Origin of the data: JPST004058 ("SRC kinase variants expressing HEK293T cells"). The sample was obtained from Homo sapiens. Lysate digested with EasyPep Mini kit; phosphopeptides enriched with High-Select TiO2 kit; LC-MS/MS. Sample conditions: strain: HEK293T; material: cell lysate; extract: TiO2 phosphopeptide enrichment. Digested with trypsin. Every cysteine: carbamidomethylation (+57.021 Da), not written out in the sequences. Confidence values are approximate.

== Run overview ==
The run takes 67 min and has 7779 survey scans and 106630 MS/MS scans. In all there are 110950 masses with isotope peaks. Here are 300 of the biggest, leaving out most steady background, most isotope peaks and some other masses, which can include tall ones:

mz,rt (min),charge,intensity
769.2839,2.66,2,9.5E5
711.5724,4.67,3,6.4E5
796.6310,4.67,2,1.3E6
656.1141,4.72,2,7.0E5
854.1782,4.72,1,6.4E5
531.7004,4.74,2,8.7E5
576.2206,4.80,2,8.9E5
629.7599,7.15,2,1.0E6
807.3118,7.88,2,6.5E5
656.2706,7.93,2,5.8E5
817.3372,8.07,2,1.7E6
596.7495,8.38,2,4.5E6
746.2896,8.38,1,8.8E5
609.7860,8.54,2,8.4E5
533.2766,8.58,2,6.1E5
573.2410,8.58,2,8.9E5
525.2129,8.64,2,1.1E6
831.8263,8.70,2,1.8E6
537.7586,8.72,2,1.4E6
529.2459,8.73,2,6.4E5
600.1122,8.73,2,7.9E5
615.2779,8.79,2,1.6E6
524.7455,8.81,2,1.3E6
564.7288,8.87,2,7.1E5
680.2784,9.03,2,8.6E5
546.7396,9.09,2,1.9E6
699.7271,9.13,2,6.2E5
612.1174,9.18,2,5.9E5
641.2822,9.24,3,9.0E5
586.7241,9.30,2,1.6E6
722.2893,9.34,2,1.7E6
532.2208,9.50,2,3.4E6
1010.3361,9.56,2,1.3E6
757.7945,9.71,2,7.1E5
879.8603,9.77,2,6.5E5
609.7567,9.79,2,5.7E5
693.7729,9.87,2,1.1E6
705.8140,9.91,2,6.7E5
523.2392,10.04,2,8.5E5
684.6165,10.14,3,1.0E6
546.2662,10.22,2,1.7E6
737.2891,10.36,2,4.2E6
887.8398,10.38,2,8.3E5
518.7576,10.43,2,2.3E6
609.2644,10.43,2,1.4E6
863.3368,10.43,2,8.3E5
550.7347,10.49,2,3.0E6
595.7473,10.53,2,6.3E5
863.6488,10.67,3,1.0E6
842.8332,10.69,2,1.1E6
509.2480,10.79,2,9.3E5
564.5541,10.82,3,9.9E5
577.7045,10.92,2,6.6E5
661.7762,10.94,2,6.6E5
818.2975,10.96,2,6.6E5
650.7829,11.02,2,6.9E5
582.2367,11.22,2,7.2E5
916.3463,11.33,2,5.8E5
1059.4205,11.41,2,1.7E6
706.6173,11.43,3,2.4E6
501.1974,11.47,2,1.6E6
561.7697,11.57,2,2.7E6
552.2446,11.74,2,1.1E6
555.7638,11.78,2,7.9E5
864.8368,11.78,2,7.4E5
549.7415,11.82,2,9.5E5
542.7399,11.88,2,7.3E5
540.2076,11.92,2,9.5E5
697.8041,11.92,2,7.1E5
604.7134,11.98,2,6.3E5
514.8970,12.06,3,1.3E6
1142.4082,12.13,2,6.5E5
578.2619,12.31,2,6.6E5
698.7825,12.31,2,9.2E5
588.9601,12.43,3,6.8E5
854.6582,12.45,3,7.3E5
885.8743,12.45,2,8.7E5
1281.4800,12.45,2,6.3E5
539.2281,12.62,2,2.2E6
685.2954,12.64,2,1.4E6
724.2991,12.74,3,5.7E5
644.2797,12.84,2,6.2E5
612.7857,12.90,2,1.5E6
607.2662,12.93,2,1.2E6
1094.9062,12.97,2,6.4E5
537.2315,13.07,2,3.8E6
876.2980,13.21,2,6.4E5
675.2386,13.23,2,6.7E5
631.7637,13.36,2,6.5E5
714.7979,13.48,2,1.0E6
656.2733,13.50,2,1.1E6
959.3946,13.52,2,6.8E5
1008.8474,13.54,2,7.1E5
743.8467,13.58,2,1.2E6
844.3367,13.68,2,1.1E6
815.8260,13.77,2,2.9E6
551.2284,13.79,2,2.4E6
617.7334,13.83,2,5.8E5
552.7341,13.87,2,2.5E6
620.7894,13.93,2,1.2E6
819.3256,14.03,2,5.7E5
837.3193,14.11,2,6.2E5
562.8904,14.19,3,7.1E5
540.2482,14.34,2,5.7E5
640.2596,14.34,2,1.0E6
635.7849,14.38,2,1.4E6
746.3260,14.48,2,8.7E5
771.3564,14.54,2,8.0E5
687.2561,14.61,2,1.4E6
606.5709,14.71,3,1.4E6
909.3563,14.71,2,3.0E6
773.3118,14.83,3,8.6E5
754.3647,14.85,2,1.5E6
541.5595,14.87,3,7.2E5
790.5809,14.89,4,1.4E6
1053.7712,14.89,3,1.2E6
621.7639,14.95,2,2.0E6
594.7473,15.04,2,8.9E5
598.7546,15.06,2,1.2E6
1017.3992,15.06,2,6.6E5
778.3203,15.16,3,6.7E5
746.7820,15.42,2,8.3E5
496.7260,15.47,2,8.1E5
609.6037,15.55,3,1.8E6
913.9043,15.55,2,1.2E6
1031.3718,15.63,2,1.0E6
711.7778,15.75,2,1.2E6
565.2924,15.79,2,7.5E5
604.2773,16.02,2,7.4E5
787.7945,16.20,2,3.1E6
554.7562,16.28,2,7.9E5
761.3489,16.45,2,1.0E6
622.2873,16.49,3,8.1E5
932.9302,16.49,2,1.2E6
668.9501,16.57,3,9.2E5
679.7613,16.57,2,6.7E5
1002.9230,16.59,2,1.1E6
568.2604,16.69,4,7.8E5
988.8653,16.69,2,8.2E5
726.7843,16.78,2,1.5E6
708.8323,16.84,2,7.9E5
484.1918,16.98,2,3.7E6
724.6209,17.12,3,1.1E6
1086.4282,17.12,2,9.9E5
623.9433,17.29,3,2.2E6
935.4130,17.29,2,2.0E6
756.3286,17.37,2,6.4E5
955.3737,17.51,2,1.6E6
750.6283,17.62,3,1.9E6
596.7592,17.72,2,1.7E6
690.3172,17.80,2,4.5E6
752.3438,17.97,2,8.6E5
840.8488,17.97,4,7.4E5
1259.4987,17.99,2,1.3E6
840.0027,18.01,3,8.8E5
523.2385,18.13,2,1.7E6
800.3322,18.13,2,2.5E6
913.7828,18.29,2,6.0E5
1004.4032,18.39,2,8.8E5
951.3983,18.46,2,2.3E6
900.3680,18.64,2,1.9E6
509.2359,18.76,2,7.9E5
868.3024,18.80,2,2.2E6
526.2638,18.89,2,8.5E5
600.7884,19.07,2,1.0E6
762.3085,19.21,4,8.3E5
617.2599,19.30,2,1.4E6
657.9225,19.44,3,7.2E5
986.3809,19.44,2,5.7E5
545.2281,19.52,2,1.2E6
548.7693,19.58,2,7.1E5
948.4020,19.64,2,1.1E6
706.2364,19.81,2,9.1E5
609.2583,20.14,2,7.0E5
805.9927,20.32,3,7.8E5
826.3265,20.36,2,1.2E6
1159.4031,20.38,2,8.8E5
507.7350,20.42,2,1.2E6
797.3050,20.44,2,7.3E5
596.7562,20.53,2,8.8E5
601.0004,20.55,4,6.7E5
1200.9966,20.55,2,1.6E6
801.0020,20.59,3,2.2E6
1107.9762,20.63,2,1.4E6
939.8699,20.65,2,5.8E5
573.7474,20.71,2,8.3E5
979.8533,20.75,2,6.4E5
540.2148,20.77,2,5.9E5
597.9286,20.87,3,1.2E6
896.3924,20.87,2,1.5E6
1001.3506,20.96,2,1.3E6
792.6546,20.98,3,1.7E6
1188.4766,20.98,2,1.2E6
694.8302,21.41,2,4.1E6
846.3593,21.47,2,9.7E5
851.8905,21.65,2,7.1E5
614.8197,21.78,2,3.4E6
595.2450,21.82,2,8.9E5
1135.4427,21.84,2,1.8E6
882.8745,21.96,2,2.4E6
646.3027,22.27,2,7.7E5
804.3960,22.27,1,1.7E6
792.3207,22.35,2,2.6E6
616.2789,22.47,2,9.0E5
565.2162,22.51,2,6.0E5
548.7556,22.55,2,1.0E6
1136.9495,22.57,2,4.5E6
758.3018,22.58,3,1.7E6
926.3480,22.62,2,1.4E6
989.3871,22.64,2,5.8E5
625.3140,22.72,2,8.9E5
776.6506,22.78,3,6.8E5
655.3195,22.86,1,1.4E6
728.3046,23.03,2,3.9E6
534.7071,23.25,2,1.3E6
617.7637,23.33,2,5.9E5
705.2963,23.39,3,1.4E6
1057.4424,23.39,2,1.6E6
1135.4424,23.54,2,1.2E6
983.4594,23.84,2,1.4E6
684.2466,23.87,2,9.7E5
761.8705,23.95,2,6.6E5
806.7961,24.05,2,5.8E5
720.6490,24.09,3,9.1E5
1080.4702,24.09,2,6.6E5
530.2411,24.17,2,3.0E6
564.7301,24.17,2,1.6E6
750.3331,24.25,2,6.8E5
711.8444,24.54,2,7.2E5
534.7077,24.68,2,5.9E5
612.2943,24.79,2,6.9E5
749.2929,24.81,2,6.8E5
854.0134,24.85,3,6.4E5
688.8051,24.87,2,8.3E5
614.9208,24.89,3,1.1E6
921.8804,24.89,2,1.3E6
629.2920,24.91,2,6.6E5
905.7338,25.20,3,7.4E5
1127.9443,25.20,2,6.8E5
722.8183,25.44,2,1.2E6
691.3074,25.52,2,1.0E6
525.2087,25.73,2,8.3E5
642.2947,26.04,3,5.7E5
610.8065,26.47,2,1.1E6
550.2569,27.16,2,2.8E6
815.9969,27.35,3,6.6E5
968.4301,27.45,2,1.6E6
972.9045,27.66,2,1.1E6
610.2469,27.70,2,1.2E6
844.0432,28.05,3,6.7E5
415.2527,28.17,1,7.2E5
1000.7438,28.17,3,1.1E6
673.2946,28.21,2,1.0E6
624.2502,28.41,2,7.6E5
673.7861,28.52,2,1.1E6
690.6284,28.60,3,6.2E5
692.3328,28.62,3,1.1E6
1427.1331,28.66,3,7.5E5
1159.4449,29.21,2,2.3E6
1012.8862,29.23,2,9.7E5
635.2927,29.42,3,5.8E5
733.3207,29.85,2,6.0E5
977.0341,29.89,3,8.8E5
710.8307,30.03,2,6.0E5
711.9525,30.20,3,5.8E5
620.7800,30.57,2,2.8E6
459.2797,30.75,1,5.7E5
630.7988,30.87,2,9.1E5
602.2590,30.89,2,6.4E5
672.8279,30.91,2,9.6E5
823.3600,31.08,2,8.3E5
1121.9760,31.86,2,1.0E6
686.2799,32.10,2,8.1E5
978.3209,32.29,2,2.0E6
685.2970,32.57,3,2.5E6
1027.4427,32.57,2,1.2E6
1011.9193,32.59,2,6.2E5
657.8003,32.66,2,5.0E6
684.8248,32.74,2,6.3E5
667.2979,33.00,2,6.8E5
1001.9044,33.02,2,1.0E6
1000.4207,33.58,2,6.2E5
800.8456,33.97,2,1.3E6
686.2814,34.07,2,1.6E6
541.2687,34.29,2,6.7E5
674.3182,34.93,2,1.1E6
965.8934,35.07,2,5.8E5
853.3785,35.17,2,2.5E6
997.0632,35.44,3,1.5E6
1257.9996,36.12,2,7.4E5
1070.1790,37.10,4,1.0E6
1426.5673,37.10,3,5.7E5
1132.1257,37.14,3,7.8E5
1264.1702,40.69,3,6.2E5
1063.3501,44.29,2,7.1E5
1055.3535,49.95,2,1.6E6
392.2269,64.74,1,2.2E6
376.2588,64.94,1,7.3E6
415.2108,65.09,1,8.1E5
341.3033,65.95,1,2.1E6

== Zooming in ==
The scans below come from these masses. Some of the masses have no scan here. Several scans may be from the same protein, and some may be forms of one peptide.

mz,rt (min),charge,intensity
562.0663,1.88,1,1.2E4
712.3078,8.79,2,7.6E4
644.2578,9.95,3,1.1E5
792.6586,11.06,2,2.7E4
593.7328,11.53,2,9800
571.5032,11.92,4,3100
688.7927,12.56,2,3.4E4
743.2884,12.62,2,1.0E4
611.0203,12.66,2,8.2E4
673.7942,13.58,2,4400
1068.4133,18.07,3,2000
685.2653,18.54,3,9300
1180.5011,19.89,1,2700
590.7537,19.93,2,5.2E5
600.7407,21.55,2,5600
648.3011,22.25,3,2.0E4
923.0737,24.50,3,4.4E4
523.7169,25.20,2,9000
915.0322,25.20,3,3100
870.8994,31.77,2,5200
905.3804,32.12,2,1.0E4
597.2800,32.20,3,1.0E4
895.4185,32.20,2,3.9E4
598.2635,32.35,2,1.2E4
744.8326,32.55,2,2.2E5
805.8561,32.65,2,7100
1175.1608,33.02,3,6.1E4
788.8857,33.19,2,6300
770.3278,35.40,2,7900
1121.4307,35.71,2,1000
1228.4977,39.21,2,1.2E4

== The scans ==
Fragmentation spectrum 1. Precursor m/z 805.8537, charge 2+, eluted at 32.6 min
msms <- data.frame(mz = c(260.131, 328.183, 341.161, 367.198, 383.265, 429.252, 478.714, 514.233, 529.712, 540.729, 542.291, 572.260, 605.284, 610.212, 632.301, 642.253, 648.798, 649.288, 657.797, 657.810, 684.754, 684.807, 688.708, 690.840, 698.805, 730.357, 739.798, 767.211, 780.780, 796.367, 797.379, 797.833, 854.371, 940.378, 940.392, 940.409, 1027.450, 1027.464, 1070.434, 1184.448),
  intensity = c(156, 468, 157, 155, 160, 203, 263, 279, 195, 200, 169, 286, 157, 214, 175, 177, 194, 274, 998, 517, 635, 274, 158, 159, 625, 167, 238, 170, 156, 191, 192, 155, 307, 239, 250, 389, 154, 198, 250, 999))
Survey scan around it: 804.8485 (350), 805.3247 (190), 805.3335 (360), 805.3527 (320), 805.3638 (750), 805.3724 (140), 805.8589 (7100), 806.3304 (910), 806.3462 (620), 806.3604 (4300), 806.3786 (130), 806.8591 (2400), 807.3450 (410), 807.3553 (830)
Fragment matches:
328.183  b3
367.198  y3
542.291  b5
642.253  y11(2+)
698.805  y12(2+)
797.379  b8-H2O
940.378  y8
1184.448  y10
Assignment: VDLVDESGY(+79.97)VSGYK [65%]; VDLVDES(+79.97)GYVSGYK [10%]; VDLVDESGYVS(+79.97)GYK [10%]

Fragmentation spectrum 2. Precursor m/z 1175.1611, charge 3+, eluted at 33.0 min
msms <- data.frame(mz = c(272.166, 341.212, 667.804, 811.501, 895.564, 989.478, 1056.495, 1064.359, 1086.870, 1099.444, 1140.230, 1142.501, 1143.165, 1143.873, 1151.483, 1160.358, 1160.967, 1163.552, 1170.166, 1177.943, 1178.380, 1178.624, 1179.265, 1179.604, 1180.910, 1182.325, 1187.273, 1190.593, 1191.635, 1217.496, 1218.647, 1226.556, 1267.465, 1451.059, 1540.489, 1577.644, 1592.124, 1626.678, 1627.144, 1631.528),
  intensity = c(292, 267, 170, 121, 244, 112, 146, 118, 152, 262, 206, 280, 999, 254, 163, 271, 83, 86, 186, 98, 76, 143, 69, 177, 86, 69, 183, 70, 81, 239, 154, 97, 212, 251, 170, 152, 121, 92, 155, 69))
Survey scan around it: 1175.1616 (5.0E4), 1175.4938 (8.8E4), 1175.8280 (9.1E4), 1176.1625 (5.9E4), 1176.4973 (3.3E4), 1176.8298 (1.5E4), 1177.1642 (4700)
Fragment matches:
341.212  b3
1099.444  y27(3+)
1142.501  precursor-H3PO4(3+)
1218.647  b11
1577.644  b27-H3PO4(2+)
1592.124  y26(2+)
1626.678  b27(2+)
Assignment: VQIPVSRPDPEPVSDNEEDS(+79.97)Y(+79.97)DEEIHDPR [25%]; VQIPVSRPDPEPVS(+79.97)DNEEDSY(+79.97)DEEIHDPR [25%]; VQIPVSRPDPEPVS(+79.97)DNEEDS(+79.97)YDEEIHDPR [5%]

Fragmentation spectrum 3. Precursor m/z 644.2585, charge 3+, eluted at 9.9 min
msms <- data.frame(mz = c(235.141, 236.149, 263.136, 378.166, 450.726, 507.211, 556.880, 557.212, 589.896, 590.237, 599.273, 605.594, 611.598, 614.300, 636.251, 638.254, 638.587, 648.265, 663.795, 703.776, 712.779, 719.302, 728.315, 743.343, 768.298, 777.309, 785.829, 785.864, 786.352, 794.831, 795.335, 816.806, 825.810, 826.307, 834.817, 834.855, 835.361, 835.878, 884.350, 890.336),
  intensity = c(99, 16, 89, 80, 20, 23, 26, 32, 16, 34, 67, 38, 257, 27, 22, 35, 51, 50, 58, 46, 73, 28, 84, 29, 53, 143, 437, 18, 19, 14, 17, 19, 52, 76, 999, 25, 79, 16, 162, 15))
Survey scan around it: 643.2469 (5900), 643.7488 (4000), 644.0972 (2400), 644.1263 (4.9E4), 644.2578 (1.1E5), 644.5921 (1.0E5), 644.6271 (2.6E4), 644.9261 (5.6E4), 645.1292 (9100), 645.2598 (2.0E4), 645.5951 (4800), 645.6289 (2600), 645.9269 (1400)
Fragment matches:
235.141  a2
263.136  b2
378.166  b3
556.880  y11(3+)
557.212  y11(3+)+i
611.598  precursor-H3PO4(3+)
638.254  precursor-H2O(3+)
638.587  precursor-NH3(3+)
728.315  y10-H3PO4(2+)
768.298  y10-H2O(2+)
777.309  y10(2+)
785.829  y11-H3PO4(2+)
825.810  y11-H2O(2+)
826.307  y11-NH3(2+)
834.817  y11(2+)
835.361  y12-H3PO4(2+)
884.350  y12(2+)
Assignment: YVDT(+79.97)YKY(+79.97)LEEEYR [50%]; YVDT(+79.97)YKYLEEEY(+79.97)R [20%]; YVDT(+79.97)Y(+79.97)KYLEEEYR [10%]

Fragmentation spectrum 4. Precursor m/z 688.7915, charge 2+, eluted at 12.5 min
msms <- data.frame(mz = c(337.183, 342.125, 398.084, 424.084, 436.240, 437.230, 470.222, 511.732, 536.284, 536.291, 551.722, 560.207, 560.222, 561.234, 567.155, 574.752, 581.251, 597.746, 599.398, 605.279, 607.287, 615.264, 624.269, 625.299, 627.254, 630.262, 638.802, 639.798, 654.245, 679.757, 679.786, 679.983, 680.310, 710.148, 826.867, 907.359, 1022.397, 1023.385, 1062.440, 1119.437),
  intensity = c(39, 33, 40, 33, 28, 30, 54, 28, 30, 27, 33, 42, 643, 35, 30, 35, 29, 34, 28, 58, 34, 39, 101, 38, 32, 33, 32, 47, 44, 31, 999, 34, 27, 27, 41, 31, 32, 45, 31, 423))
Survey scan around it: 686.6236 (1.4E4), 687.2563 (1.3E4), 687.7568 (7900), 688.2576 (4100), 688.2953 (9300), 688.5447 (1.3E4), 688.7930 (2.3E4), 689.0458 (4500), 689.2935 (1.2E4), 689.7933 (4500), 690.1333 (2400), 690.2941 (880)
Fragment matches:
470.222  b4
560.222  y9(2+)
615.264  y10-H2O(2+)
624.269  y10(2+)
639.798  precursor-H3PO4(2+)
679.786  precursor-H2O(2+)
907.359  y7
1119.437  y9
Assignment: EKPDEY(+79.97)VSSSR [85%]

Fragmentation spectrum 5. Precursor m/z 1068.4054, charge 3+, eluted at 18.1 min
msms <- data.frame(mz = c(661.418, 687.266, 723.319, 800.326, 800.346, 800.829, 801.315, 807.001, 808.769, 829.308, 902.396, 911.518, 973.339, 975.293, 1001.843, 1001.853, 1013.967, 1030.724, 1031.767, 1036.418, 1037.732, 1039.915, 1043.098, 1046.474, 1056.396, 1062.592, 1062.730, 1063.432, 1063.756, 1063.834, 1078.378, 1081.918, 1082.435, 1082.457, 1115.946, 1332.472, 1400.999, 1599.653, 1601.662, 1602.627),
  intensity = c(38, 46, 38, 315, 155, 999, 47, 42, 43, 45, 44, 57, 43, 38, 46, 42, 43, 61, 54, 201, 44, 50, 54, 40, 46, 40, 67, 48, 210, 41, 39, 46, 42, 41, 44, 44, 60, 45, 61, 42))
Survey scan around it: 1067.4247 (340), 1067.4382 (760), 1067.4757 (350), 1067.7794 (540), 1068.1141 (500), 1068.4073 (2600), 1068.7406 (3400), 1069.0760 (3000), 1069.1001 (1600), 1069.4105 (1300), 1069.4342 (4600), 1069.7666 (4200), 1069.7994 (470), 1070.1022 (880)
Fragment matches:
687.266  b7
973.339  y8
1001.853  y18(2+)
1039.915  y20-H3PO4(2+)
1062.730  precursor-NH3(3+)
1115.946  b23(2+)
Assignment: HSSNSSSGPVSSSSATQS(+79.97)SSSDVDSDAT(+79.97)PCK [10%]; HSSNSSSGPVSSSSATQSS(+79.97)SSDVDSDAT(+79.97)PCK [5%]; HSSNSSSGPVSSSSATQSSS(+79.97)SDVDSDAT(+79.97)PCK [5%]; HSSNSSSGPVSSSSATQSSSS(+79.97)DVDSDAT(+79.97)PCK [5%]

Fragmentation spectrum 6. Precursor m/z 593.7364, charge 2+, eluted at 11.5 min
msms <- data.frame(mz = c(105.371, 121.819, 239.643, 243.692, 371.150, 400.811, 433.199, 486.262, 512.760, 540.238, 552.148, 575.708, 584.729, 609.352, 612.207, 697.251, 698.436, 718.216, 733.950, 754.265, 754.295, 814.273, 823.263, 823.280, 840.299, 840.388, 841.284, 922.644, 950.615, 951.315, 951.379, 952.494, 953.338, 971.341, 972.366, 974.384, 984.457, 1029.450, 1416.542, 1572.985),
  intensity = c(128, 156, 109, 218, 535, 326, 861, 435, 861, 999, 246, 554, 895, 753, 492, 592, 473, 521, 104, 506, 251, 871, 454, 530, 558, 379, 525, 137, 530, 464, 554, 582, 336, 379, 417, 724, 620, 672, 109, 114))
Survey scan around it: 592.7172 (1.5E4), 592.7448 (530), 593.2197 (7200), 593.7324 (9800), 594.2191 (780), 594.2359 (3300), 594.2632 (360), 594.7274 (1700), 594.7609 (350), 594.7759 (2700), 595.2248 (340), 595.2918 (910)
Fragment matches:
433.199  y3
584.729  precursor-H2O(2+)
754.265  b6
Assignment: LNS(+79.97)MPMEER [60%]

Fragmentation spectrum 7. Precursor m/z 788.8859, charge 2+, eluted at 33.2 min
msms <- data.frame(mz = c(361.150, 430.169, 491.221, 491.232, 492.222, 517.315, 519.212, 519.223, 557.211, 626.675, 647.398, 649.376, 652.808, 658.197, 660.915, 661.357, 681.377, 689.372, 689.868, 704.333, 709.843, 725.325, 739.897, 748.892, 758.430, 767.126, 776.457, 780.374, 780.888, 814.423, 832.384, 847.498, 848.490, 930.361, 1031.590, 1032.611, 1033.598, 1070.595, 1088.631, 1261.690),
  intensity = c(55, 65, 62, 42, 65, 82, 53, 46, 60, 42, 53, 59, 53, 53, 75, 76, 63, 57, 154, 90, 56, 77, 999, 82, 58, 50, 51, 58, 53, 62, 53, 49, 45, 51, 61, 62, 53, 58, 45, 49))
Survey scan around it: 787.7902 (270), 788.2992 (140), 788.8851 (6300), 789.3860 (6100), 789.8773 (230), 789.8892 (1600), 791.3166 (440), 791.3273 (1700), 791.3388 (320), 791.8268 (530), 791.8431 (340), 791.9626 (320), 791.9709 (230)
Fragment matches:
689.372  y14-H3PO4(2+)
739.897  precursor-H3PO4(2+)
758.430  y8-H2O
776.457  y8
780.374  precursor-NH3(2+)
847.498  y9
Assignment: TNGIT(+79.97)YASVALATSK [40%]; TNGITY(+79.97)ASVALATSK [10%]

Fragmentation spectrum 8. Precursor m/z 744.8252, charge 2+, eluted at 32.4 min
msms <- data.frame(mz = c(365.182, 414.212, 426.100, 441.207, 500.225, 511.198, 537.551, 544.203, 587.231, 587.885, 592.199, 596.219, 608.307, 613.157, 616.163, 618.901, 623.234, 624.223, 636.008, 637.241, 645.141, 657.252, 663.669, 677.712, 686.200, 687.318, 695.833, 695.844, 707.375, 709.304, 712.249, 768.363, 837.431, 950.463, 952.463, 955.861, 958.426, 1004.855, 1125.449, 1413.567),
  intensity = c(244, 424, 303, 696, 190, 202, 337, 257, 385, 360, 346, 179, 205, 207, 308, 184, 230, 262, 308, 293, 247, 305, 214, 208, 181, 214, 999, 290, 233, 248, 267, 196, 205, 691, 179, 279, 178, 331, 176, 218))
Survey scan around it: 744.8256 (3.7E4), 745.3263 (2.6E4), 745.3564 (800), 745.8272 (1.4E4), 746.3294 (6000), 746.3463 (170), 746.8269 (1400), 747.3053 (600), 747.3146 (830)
Fragment matches:
365.182  y3
426.100  b4
441.207  b5-H3PO4
596.219  b6
608.307  y6
695.833  precursor-H3PO4(2+)
707.375  y7
950.463  y10
Assignment: S(+79.97)NSGLGGEVSGVMSK [55%]; SNS(+79.97)GLGGEVSGVMSK [30%]

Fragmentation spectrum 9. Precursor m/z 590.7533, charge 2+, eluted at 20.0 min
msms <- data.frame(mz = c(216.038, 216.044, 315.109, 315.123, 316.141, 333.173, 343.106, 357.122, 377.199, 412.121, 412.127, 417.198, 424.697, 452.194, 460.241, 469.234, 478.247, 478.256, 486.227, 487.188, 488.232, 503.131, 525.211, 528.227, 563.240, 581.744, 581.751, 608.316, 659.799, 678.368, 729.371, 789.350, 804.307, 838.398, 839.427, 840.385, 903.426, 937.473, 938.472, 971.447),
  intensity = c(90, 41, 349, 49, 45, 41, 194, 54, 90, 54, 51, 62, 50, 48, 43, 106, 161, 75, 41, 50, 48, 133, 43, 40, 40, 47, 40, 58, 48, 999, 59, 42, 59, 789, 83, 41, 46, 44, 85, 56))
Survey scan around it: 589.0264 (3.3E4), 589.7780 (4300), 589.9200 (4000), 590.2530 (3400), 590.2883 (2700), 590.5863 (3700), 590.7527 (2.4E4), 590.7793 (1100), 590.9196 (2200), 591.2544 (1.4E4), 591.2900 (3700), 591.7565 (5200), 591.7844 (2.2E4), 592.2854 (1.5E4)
Fragment matches:
216.044  a1
315.109  a2
343.106  b2
377.199  y3
460.241  y4-H2O
469.234  y8(2+)
478.247  y4
503.131  b3
581.744  precursor-H2O(2+)
678.368  y6
804.307  b6
838.398  y7
937.473  y8
Assignment: Y(+79.97)VCSLTTEK [99%]

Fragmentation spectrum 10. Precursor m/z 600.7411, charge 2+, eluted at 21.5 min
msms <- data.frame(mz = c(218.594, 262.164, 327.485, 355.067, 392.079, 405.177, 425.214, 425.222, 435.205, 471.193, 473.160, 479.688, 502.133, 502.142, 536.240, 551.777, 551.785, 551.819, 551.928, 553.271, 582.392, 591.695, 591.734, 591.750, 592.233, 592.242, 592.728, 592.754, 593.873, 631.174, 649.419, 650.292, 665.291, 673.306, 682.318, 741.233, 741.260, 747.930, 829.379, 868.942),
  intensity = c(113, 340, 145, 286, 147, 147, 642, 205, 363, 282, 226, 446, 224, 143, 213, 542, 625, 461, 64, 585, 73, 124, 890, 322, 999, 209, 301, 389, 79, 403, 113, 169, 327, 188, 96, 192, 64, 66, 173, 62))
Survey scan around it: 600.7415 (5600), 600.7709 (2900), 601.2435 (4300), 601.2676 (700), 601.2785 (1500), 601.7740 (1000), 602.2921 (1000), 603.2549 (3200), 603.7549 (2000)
Fragment matches:
355.067  b2-NH3
405.177  internal-FEQ
425.214  y3
502.142  b3-NH3
536.240  y4-NH3
553.271  y4
591.734  precursor-H2O(2+)
592.233  precursor-NH3(2+)
631.174  b4-NH3
665.291  y5-NH3
682.318  y5
829.379  y6
Assignment: QY(+79.97)FEQYSR [99%]

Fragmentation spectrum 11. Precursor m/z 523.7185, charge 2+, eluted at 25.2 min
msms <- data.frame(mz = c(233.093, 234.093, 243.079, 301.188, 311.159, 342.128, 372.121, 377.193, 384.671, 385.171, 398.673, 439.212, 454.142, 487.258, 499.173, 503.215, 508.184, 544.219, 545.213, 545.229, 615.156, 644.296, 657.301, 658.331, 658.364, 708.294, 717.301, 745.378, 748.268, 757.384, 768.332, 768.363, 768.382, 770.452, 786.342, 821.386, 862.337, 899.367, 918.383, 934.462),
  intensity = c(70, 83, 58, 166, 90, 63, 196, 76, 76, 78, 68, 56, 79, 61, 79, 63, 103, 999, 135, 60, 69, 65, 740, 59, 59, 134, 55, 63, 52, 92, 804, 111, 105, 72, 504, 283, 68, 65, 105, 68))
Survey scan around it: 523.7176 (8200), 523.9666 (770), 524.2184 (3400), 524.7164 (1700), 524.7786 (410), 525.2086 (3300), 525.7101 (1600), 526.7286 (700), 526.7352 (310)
Fragment matches:
233.093  a2
243.079  b2-H2O
301.188  y3
372.121  b3-H2O
384.671  y6-H2O(2+)
503.215  b4
544.219  y4
657.301  y5
768.332  y6-H2O
786.342  y6
899.367  y7-H2O
Assignment: EMELY(+79.97)GPK [99%]

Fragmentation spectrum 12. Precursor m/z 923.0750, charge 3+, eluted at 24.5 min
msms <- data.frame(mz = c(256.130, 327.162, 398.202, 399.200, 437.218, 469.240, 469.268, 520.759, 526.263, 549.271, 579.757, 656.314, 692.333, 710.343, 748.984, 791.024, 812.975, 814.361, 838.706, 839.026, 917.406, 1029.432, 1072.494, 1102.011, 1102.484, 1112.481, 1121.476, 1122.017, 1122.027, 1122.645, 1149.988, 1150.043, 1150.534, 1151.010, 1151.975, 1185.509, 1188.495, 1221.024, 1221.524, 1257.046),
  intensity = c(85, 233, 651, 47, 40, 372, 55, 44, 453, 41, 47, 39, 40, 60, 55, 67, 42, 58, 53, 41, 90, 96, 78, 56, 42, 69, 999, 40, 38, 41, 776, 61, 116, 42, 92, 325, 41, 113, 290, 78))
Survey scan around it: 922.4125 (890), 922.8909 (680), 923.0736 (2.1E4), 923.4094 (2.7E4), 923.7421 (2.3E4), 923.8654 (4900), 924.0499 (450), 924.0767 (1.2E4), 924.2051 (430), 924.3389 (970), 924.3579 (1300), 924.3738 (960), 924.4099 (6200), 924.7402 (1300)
Fragment matches:
256.130  b3
327.162  b4
398.202  b5
399.200  y7-NH3(2+)
469.240  b6
520.759  y9(2+)
526.263  b7
549.271  y10(2+)
692.333  b9-H2O
710.343  b9
917.406  precursor-NH3(3+)
1029.432  y20(2+)
1072.494  y22-H3PO4(2+)
1112.481  y22-H2O(2+)
1121.476  y22(2+)
1149.988  y23(2+)
1185.509  y24(2+)
1221.024  y25(2+)
1221.524  y25(2+)+i
Assignment: (+42.01)-AAAAAAGPSPGSGPGDS(+79.97)PEGPEGEAPERR [90%]

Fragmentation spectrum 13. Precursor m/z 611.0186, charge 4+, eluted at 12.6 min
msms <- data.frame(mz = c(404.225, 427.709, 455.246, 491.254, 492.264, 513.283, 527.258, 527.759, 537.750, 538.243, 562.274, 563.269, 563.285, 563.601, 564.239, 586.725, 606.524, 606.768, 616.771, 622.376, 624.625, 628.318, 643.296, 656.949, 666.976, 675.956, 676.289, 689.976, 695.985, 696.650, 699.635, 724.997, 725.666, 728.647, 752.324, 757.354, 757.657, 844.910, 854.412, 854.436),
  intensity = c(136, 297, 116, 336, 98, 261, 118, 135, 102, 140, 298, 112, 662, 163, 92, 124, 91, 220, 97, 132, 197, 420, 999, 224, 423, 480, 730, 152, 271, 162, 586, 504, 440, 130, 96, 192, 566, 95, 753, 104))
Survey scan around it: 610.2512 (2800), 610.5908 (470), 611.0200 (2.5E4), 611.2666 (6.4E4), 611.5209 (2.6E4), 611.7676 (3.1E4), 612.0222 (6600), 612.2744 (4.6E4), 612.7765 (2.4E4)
Fragment matches:
404.225  y4
427.709  y8(2+)
491.254  y5
527.258  y10(2+)
527.759  y10(2+)+i
563.269  y15(3+)
563.601  y15(3+)+i
564.239  b12-NH3(2+)
606.524  precursor-H2O(4+)
606.768  precursor-NH3(4+)
628.318  y6
656.949  y18(3+)
675.956  y19(3+)
676.289  y19(3+)+i
699.635  y20(3+)
728.647  y21(3+)
757.354  y7
757.657  y22(3+)
854.412  y8
Assignment: GLSSAGGGS(+79.97)PHREDAQPEHSASAR [50%]; GLSS(+79.97)AGGGSPHREDAQPEHSASAR [25%]; GLS(+79.97)SAGGGSPHREDAQPEHSASAR [20%]

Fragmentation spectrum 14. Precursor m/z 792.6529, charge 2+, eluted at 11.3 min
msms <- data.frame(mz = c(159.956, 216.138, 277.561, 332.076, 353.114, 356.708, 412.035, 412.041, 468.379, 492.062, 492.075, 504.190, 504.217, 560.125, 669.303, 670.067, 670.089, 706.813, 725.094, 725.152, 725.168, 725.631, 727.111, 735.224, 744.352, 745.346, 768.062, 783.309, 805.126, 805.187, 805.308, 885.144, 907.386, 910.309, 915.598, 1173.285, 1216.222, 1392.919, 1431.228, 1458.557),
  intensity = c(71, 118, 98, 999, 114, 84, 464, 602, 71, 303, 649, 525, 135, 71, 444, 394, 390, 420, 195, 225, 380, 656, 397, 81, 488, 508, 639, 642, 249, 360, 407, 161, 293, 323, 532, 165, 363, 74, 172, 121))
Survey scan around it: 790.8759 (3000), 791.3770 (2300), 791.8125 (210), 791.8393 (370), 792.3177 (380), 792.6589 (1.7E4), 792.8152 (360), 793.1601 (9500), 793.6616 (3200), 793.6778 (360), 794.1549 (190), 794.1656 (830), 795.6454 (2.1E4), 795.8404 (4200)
Fragment matches: no ion series assigned
Assignment: unidentified

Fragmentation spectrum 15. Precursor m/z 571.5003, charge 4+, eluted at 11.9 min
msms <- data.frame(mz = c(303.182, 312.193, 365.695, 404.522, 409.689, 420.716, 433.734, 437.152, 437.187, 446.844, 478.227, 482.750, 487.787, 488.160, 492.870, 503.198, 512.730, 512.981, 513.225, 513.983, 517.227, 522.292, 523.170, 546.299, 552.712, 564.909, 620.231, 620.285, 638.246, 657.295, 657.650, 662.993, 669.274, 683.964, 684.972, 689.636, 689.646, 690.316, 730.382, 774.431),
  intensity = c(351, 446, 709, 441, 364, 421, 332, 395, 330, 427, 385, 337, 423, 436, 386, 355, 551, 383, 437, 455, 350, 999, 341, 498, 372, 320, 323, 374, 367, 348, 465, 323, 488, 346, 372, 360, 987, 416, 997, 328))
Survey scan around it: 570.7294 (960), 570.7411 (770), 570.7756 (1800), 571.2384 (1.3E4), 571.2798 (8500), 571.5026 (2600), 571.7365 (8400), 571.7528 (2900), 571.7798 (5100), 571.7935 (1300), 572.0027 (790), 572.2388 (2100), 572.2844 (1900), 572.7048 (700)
Fragment matches:
365.695  y7(2+)
420.716  y8-H2O(2+)
517.227  b9(2+)
546.299  y5
657.295  y17(3+)
689.646  y18(3+)
730.382  y7
Assignment: SEPSDHSRHS(+79.97)PQQPSNGSLR [80%]

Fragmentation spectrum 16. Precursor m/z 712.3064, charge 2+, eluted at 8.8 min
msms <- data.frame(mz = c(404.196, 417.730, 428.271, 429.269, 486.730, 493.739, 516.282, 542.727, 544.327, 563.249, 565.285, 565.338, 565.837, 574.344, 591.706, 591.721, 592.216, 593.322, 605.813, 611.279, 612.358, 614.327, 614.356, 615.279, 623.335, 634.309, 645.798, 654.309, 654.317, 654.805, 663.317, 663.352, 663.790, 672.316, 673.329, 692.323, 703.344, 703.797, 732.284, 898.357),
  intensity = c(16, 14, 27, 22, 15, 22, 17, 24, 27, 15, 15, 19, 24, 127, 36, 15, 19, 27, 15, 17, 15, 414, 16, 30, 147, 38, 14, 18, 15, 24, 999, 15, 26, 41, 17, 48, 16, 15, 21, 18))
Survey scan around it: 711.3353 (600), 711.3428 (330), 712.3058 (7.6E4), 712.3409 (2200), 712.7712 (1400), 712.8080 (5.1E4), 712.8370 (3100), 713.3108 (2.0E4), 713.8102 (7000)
Fragment matches: no ion series assigned
Assignment: unidentified

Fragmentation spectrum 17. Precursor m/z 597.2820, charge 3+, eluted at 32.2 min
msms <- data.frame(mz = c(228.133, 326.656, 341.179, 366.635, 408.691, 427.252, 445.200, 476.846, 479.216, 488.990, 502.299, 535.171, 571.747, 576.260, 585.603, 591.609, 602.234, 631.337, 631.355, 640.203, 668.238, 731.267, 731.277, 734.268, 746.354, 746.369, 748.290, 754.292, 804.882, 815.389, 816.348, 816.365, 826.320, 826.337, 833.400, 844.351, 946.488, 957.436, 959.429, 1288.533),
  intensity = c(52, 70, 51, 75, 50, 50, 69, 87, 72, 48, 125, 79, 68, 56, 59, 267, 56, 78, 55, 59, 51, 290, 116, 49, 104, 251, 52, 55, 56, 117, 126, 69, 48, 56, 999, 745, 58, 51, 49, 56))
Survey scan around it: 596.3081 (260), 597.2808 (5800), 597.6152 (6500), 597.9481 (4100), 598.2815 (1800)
Fragment matches:
228.133  internal-LN
341.179  b3-H2O
408.691  y7-NH3(2+)
479.216  b7(2+)
502.299  y4
591.609  precursor-NH3(3+)
631.337  y5
731.267  b5
746.369  y6
815.389  y7-H2O
816.365  y7-NH3
826.337  b6-H2O
833.400  y7
844.351  b6
946.488  y8
957.436  b7
1288.533  b10
Assignment: TKEY(+79.97)ELLSDELNQK [99%]

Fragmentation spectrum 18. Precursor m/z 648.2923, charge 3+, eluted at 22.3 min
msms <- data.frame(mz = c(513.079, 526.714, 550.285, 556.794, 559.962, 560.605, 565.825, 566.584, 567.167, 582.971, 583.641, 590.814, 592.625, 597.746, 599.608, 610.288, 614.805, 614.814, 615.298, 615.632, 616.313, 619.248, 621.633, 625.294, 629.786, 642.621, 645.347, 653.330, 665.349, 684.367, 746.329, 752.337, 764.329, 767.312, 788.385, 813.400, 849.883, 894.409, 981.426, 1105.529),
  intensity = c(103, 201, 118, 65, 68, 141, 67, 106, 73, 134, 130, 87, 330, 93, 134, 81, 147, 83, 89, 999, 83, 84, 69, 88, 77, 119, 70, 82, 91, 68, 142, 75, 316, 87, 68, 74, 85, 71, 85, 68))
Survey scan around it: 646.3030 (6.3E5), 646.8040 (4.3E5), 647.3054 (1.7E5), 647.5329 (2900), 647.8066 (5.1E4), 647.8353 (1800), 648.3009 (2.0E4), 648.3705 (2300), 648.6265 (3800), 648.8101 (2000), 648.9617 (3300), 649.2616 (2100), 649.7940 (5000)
Fragment matches:
565.825  y12-H3PO4(2+)
592.625  y16(3+)
614.805  y12(2+)
615.632  precursor-H3PO4(3+)
629.786  b11-H2O(2+)
642.621  precursor-NH3(3+)
746.329  y7-H2O
764.329  y7
849.883  b16-H3PO4(2+)
Assignment: S(+79.97)PRIT(+79.97)PPAAKPGS(+79.97)PQAK [55%]

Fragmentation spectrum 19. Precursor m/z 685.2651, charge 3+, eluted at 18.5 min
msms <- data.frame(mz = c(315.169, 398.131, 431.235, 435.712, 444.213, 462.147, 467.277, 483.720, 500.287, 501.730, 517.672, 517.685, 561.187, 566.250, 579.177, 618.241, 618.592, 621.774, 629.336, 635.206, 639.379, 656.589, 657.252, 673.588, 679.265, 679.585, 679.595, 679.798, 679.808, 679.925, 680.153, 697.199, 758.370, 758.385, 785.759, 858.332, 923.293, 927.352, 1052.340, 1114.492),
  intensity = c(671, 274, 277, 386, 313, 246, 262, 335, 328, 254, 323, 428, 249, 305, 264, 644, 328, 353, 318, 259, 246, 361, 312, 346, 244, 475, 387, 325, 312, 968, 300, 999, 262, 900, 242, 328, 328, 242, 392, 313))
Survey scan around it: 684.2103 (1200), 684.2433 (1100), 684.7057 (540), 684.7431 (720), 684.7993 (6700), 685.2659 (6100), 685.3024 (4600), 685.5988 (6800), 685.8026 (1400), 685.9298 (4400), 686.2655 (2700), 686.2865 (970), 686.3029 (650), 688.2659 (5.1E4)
Fragment matches:
315.169  y4(2+)
435.712  y6-NH3(2+)
444.213  y6(2+)
462.147  b7(2+)
501.730  y7(2+)
517.672  b8-H2O(2+)
566.250  y8(2+)
618.241  y13(3+)
621.774  y9-H2O(2+)
629.336  y4
679.265  precursor-H2O(3+)
679.585  precursor-NH3(3+)
679.595  precursor-H2O(3+)+i
697.199  b5
758.385  y5
785.759  b12-H2O(2+)
858.332  y12(2+)
923.293  b7
1052.340  b8
Assignment: SNHY(+79.97)DPEEDEEYYRK [99%]

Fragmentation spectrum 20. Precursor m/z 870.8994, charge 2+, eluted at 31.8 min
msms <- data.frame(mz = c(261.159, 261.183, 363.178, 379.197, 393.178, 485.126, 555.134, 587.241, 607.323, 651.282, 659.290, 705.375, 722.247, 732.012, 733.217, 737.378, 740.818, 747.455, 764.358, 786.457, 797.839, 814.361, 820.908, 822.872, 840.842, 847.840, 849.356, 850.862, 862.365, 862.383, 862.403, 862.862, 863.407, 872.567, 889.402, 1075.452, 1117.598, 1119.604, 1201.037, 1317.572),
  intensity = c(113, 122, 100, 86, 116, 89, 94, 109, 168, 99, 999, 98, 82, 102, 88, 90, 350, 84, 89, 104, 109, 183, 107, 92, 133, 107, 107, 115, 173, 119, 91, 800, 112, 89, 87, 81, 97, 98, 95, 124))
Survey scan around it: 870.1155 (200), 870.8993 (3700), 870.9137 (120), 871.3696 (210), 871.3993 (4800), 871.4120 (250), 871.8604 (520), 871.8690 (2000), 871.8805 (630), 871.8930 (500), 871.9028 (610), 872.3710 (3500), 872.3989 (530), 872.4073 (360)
Fragment matches:
261.159  b2
659.290  y10(2+)
740.818  y11(2+)
797.839  b12(2+)
814.361  y12(2+)
862.383  precursor-NH3(2+)
1317.572  y10
Assignment: IFYPETTDIY(+79.97)DRK [85%]

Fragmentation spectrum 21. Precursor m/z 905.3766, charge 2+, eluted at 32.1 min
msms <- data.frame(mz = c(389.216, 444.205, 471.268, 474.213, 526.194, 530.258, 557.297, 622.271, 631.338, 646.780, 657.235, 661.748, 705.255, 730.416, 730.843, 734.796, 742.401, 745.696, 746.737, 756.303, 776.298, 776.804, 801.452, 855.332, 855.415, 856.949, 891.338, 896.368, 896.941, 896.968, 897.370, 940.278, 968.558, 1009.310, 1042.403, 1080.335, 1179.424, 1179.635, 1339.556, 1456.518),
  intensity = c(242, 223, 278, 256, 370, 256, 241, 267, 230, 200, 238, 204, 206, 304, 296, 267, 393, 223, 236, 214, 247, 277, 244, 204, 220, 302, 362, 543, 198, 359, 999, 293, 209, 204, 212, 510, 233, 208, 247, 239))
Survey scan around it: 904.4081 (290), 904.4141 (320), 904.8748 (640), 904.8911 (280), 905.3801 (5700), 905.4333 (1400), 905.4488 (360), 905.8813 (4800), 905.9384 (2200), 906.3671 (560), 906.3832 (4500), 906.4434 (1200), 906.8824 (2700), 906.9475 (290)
Fragment matches:
730.416  y7
801.452  y8
896.368  precursor-H2O(2+)
1009.310  b7
1080.335  b8
Assignment: MCIPPS(+79.97)Y(+79.97)ADLGKAAR [45%]

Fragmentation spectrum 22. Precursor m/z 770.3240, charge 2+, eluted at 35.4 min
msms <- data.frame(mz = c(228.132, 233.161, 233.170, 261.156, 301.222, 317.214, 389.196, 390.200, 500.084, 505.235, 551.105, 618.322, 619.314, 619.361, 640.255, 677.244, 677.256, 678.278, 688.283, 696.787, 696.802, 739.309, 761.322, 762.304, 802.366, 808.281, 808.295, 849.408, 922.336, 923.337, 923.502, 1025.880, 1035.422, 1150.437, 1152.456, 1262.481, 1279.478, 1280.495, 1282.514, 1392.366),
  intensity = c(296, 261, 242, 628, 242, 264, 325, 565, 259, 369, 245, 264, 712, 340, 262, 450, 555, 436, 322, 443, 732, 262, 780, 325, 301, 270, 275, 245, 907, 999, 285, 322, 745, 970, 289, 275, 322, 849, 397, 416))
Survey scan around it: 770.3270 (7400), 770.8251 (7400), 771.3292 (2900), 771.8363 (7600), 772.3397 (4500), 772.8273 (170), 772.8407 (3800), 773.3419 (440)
Fragment matches:
233.161  a2
261.156  b2
390.200  b3
505.235  b4
618.322  b5
640.255  y10(2+)
677.256  y5
688.283  y11-NH3(2+)
696.787  y11(2+)
761.322  precursor-H2O(2+)
808.295  y6
922.336  y7
923.337  y7+i
1035.422  y8
1150.437  y9
1262.481  y10-NH3
1279.478  y10
Assignment: FIEDLNMY(+79.97)EASK [99%]

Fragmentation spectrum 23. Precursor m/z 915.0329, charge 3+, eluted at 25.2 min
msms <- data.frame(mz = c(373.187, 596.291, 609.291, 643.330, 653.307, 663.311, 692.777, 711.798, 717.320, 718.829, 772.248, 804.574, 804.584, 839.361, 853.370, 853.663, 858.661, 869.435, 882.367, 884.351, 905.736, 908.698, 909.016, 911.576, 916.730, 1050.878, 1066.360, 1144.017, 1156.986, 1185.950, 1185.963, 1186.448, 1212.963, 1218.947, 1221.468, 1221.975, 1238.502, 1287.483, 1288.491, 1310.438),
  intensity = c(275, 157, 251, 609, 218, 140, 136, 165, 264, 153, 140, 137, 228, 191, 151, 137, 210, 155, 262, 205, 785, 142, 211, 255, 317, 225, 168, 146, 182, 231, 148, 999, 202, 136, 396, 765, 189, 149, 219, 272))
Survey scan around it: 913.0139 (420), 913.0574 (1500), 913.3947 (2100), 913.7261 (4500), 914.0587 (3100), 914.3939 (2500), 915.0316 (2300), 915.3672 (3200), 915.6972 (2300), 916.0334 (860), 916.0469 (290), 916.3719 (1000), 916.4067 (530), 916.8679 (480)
Fragment matches:
373.187  b4
609.291  b12(2+)
643.330  b7
717.320  b14(2+)
839.361  b16(2+)
869.435  b9
882.367  precursor-H3PO4(3+)
909.016  precursor-H2O(3+)
1050.878  y17(2+)
1066.360  y8
1185.950  y20(2+)
1212.963  y21-NH3(2+)
1221.468  y21(2+)
1221.975  y21(2+)+i
1310.438  y10
Assignment: GLMAGGRPEGQYSEDEDTDTDEY(+79.97)K [80%]; GLMAGGRPEGQYSEDEDTDT(+79.97)DEYK [5%]

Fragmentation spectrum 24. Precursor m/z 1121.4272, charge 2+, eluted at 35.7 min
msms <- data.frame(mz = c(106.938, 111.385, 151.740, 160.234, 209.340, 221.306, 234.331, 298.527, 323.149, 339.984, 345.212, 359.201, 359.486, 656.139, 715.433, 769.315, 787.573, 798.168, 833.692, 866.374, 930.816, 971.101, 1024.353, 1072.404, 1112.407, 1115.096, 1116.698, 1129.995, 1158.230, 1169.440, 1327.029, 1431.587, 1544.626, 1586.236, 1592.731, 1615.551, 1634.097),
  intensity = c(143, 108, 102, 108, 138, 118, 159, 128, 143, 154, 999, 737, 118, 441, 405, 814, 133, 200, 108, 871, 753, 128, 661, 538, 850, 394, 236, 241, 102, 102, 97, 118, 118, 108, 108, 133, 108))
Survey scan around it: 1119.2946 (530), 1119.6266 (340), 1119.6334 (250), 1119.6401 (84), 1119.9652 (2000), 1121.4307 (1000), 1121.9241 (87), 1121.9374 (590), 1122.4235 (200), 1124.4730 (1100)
Fragment matches:
1072.404  b9
1112.407  precursor-H2O(2+)
Assignment: YFDEGRGSCPFGGN(+0.98)CFY(+79.97)K [20%]; YFDEGRGSCPFGGNCFY(+79.97)K with an M+1 precursor [10%]

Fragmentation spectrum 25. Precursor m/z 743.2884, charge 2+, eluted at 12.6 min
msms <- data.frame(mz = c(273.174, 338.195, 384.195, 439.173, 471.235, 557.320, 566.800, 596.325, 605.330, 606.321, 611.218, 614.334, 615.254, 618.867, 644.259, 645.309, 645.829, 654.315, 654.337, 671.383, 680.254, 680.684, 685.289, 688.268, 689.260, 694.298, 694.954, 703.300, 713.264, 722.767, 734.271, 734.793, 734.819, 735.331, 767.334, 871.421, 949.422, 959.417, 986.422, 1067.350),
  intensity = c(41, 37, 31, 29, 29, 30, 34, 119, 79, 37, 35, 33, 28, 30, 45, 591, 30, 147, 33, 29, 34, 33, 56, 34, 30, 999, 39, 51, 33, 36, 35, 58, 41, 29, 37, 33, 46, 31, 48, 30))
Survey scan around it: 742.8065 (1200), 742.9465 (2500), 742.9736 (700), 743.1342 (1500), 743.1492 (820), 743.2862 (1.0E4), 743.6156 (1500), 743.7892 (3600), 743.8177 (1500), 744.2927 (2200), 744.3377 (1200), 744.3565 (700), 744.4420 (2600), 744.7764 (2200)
Fragment matches:
384.195  b4-H3PO4
439.173  y3
611.218  b5
615.254  y9-H3PO4(2+)
694.298  precursor-H3PO4(2+)
734.271  precursor-H2O(2+)
767.334  b6
949.422  b8-H3PO4
Assignment: SAS(+79.97)RERS(+79.97)LS(+79.97)PR [40%]; S(+79.97)ASRERS(+79.97)LS(+79.97)PR [15%]

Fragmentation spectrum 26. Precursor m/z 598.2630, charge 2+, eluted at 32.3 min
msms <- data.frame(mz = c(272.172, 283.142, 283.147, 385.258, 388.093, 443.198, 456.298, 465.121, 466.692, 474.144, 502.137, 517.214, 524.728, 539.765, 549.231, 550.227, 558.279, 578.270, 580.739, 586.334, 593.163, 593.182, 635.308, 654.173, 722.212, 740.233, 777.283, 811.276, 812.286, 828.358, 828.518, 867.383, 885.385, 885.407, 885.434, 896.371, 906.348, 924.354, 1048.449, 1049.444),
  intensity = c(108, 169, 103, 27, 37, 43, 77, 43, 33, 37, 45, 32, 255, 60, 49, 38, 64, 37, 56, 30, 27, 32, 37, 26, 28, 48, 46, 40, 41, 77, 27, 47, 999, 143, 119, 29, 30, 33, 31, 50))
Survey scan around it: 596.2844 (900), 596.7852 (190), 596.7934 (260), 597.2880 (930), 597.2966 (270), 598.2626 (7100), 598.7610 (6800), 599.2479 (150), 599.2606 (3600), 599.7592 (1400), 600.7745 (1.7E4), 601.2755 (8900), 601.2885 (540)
Fragment matches:
272.172  y2
283.142  a2
385.258  y3
443.198  y7(2+)
456.298  y4
524.728  y8(2+)
593.163  internal-YGY(+79.97)E
593.182  b4-H2O
740.233  b5
811.276  b6
812.286  b6+i
828.358  y6
867.383  y7-H2O
885.385  y7
906.348  b7-H2O
924.354  b7
1048.449  y8
Assignment: FYGY(+79.97)EALPR [99%]

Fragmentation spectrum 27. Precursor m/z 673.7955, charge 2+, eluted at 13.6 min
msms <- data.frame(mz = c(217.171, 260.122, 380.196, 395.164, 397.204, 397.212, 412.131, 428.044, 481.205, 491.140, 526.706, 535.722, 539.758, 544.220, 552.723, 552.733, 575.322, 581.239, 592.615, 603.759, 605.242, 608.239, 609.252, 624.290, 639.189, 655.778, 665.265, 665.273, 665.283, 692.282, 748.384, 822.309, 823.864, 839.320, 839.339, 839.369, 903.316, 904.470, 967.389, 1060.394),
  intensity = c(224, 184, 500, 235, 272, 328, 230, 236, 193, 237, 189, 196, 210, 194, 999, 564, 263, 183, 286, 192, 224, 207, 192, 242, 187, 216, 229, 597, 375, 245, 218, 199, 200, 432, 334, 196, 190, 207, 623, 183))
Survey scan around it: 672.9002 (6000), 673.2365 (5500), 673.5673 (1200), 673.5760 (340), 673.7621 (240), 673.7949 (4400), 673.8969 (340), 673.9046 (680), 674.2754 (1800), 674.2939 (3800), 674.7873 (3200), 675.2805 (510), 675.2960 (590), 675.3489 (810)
Fragment matches:
380.196  b3
397.212  y3
544.220  y8-NH3(2+)
552.733  y8(2+)
665.283  precursor-NH3(2+)
839.339  y6
967.389  y7
Assignment: LEHQY(+79.97)AQSYK [85%]; LEHQYAQSY(+79.97)K [10%]

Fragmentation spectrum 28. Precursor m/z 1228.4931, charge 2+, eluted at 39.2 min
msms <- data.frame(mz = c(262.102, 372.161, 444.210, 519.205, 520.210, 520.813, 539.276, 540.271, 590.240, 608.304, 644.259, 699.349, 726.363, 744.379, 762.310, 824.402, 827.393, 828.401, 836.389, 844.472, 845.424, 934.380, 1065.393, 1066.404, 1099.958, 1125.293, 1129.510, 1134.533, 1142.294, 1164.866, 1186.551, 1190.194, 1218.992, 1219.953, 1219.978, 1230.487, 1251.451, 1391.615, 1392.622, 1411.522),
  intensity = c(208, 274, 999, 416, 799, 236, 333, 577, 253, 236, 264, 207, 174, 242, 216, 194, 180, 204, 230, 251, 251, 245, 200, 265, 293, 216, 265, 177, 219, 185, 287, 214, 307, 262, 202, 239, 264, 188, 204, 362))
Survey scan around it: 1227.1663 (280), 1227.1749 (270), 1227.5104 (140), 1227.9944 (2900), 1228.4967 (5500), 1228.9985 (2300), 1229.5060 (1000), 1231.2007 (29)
Fragment matches:
262.102  y2
444.210  b4
519.205  y5
520.210  y5+i
539.276  b5-H2O
540.271  b5-NH3
590.240  y6
644.259  y7-NH3
827.393  b7-NH3
828.401  b7-NH3+i
1065.393  y10
1066.404  y10+i
1186.551  b11-H2O
1218.992  precursor-H2O(2+)
1251.451  y12
Assignment: DNLTLWTSDSAGEECDAAEGAEN with an M+1 precursor [45%]; DN(+0.98)LTLWTSDSAGEECDAAEGAEN [15%]

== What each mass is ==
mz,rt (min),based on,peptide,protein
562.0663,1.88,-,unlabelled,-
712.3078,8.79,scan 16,unlabelled,-
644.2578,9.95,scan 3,YVDT(+79.97)YKY(+79.97)LEEEYR (only a guess),"LYST, if the peptide is right"
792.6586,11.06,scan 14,unlabelled,-
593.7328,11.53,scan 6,LNS(+79.97)MPMEER (uncertain),"SDAD1, if the peptide is right"
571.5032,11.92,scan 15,SEPSDHSRHS(+79.97)PQQPSNGSLR (uncertain),"TJP1, if the peptide is right"
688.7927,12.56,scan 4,EKPDEY(+79.97)VSSSR,BICRA
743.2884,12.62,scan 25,SAS(+79.97)RERS(+79.97)LS(+79.97)PR (only a guess),"TJP1, if the peptide is right"
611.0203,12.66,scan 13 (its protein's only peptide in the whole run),GLSSAGGGS(+79.97)PHREDAQPEHSASAR (site uncertain),BRF1 (rests on one peptide)
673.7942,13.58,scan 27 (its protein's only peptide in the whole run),LEHQY(+79.97)AQSYK (site uncertain),NDEL1 (rests on one peptide)
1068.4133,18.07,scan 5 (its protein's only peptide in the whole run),HSSNSSSGPVSSSSATQS(+79.97)SSSDVDSDAT(+79.97)PCK (only a guess),"TENT4B (or a close relative), if the peptide is right (rests on one peptide)"
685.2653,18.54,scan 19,SNHY(+79.97)DPEEDEEYYRK,TJP1
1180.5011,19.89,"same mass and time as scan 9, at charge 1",Y(+79.97)VCSLTTEK,SLFN11
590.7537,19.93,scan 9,Y(+79.97)VCSLTTEK,SLFN11
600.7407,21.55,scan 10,QY(+79.97)FEQYSR,TJP1
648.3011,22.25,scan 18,S(+79.97)PRIT(+79.97)PPAAKPGS(+79.97)PQAK (uncertain),"NUP214, if the peptide is right"
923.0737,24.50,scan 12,(+42.01)-AAAAAAGPSPGSGPGDS(+79.97)PEGPEGEAPERR,VPS51
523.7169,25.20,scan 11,EMELY(+79.97)GPK,CBX8
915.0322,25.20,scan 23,GLMAGGRPEGQYSEDEDTDTDEY(+79.97)K (site uncertain),RIC8A
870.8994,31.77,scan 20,IFYPETTDIY(+79.97)DRK,IQGAP1
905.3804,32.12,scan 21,MCIPPS(+79.97)Y(+79.97)ADLGKAAR (only a guess),"VDAC2, if the peptide is right"
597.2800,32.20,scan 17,TKEY(+79.97)ELLSDELNQK,KIF5B
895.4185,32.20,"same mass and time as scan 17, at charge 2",TKEY(+79.97)ELLSDELNQK,KIF5B
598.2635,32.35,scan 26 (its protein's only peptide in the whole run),FYGY(+79.97)EALPR,HOXC8 (rests on one peptide)
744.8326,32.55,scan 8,S(+79.97)NSGLGGEVSGVMSK (site uncertain),LIMD1
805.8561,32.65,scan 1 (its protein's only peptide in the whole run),VDLVDESGY(+79.97)VSGYK (site uncertain),TPPP (rests on one peptide)
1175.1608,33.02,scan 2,VQIPVSRPDPEPVSDNEEDS(+79.97)Y(+79.97)DEEIHDPR (only a guess),"TJP1, if the peptide is right"
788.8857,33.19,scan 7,TNGIT(+79.97)YASVALATSK (only a guess),"ATP7B, if the peptide is right"
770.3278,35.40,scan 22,FIEDLNMY(+79.97)EASK,LIMD1
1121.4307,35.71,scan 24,YFDEGRGSCPFGGN(+0.98)CFY(+79.97)K (only a guess),"MKRN1, if the peptide is right"
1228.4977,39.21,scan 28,DNLTLWTSDSAGEECDAAEGAEN with an M+1 precursor (only a guess),"YWHAQ, if the peptide is right"

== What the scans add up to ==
- Scans 8 and 22: 2 peptides of LIM domain-containing protein 1 (LIMD1, Q9UGP4). These scans cover residues 14-25 and 314-328 of its 676 residues.
- Scans 10 and 19: 2 peptides of Tight junction protein 1 (TJP1, Q07157). These scans cover residues 1190-1197 and 1343-1357 of its 1748 residues. Scans 2, 15 and 25 may belong here too.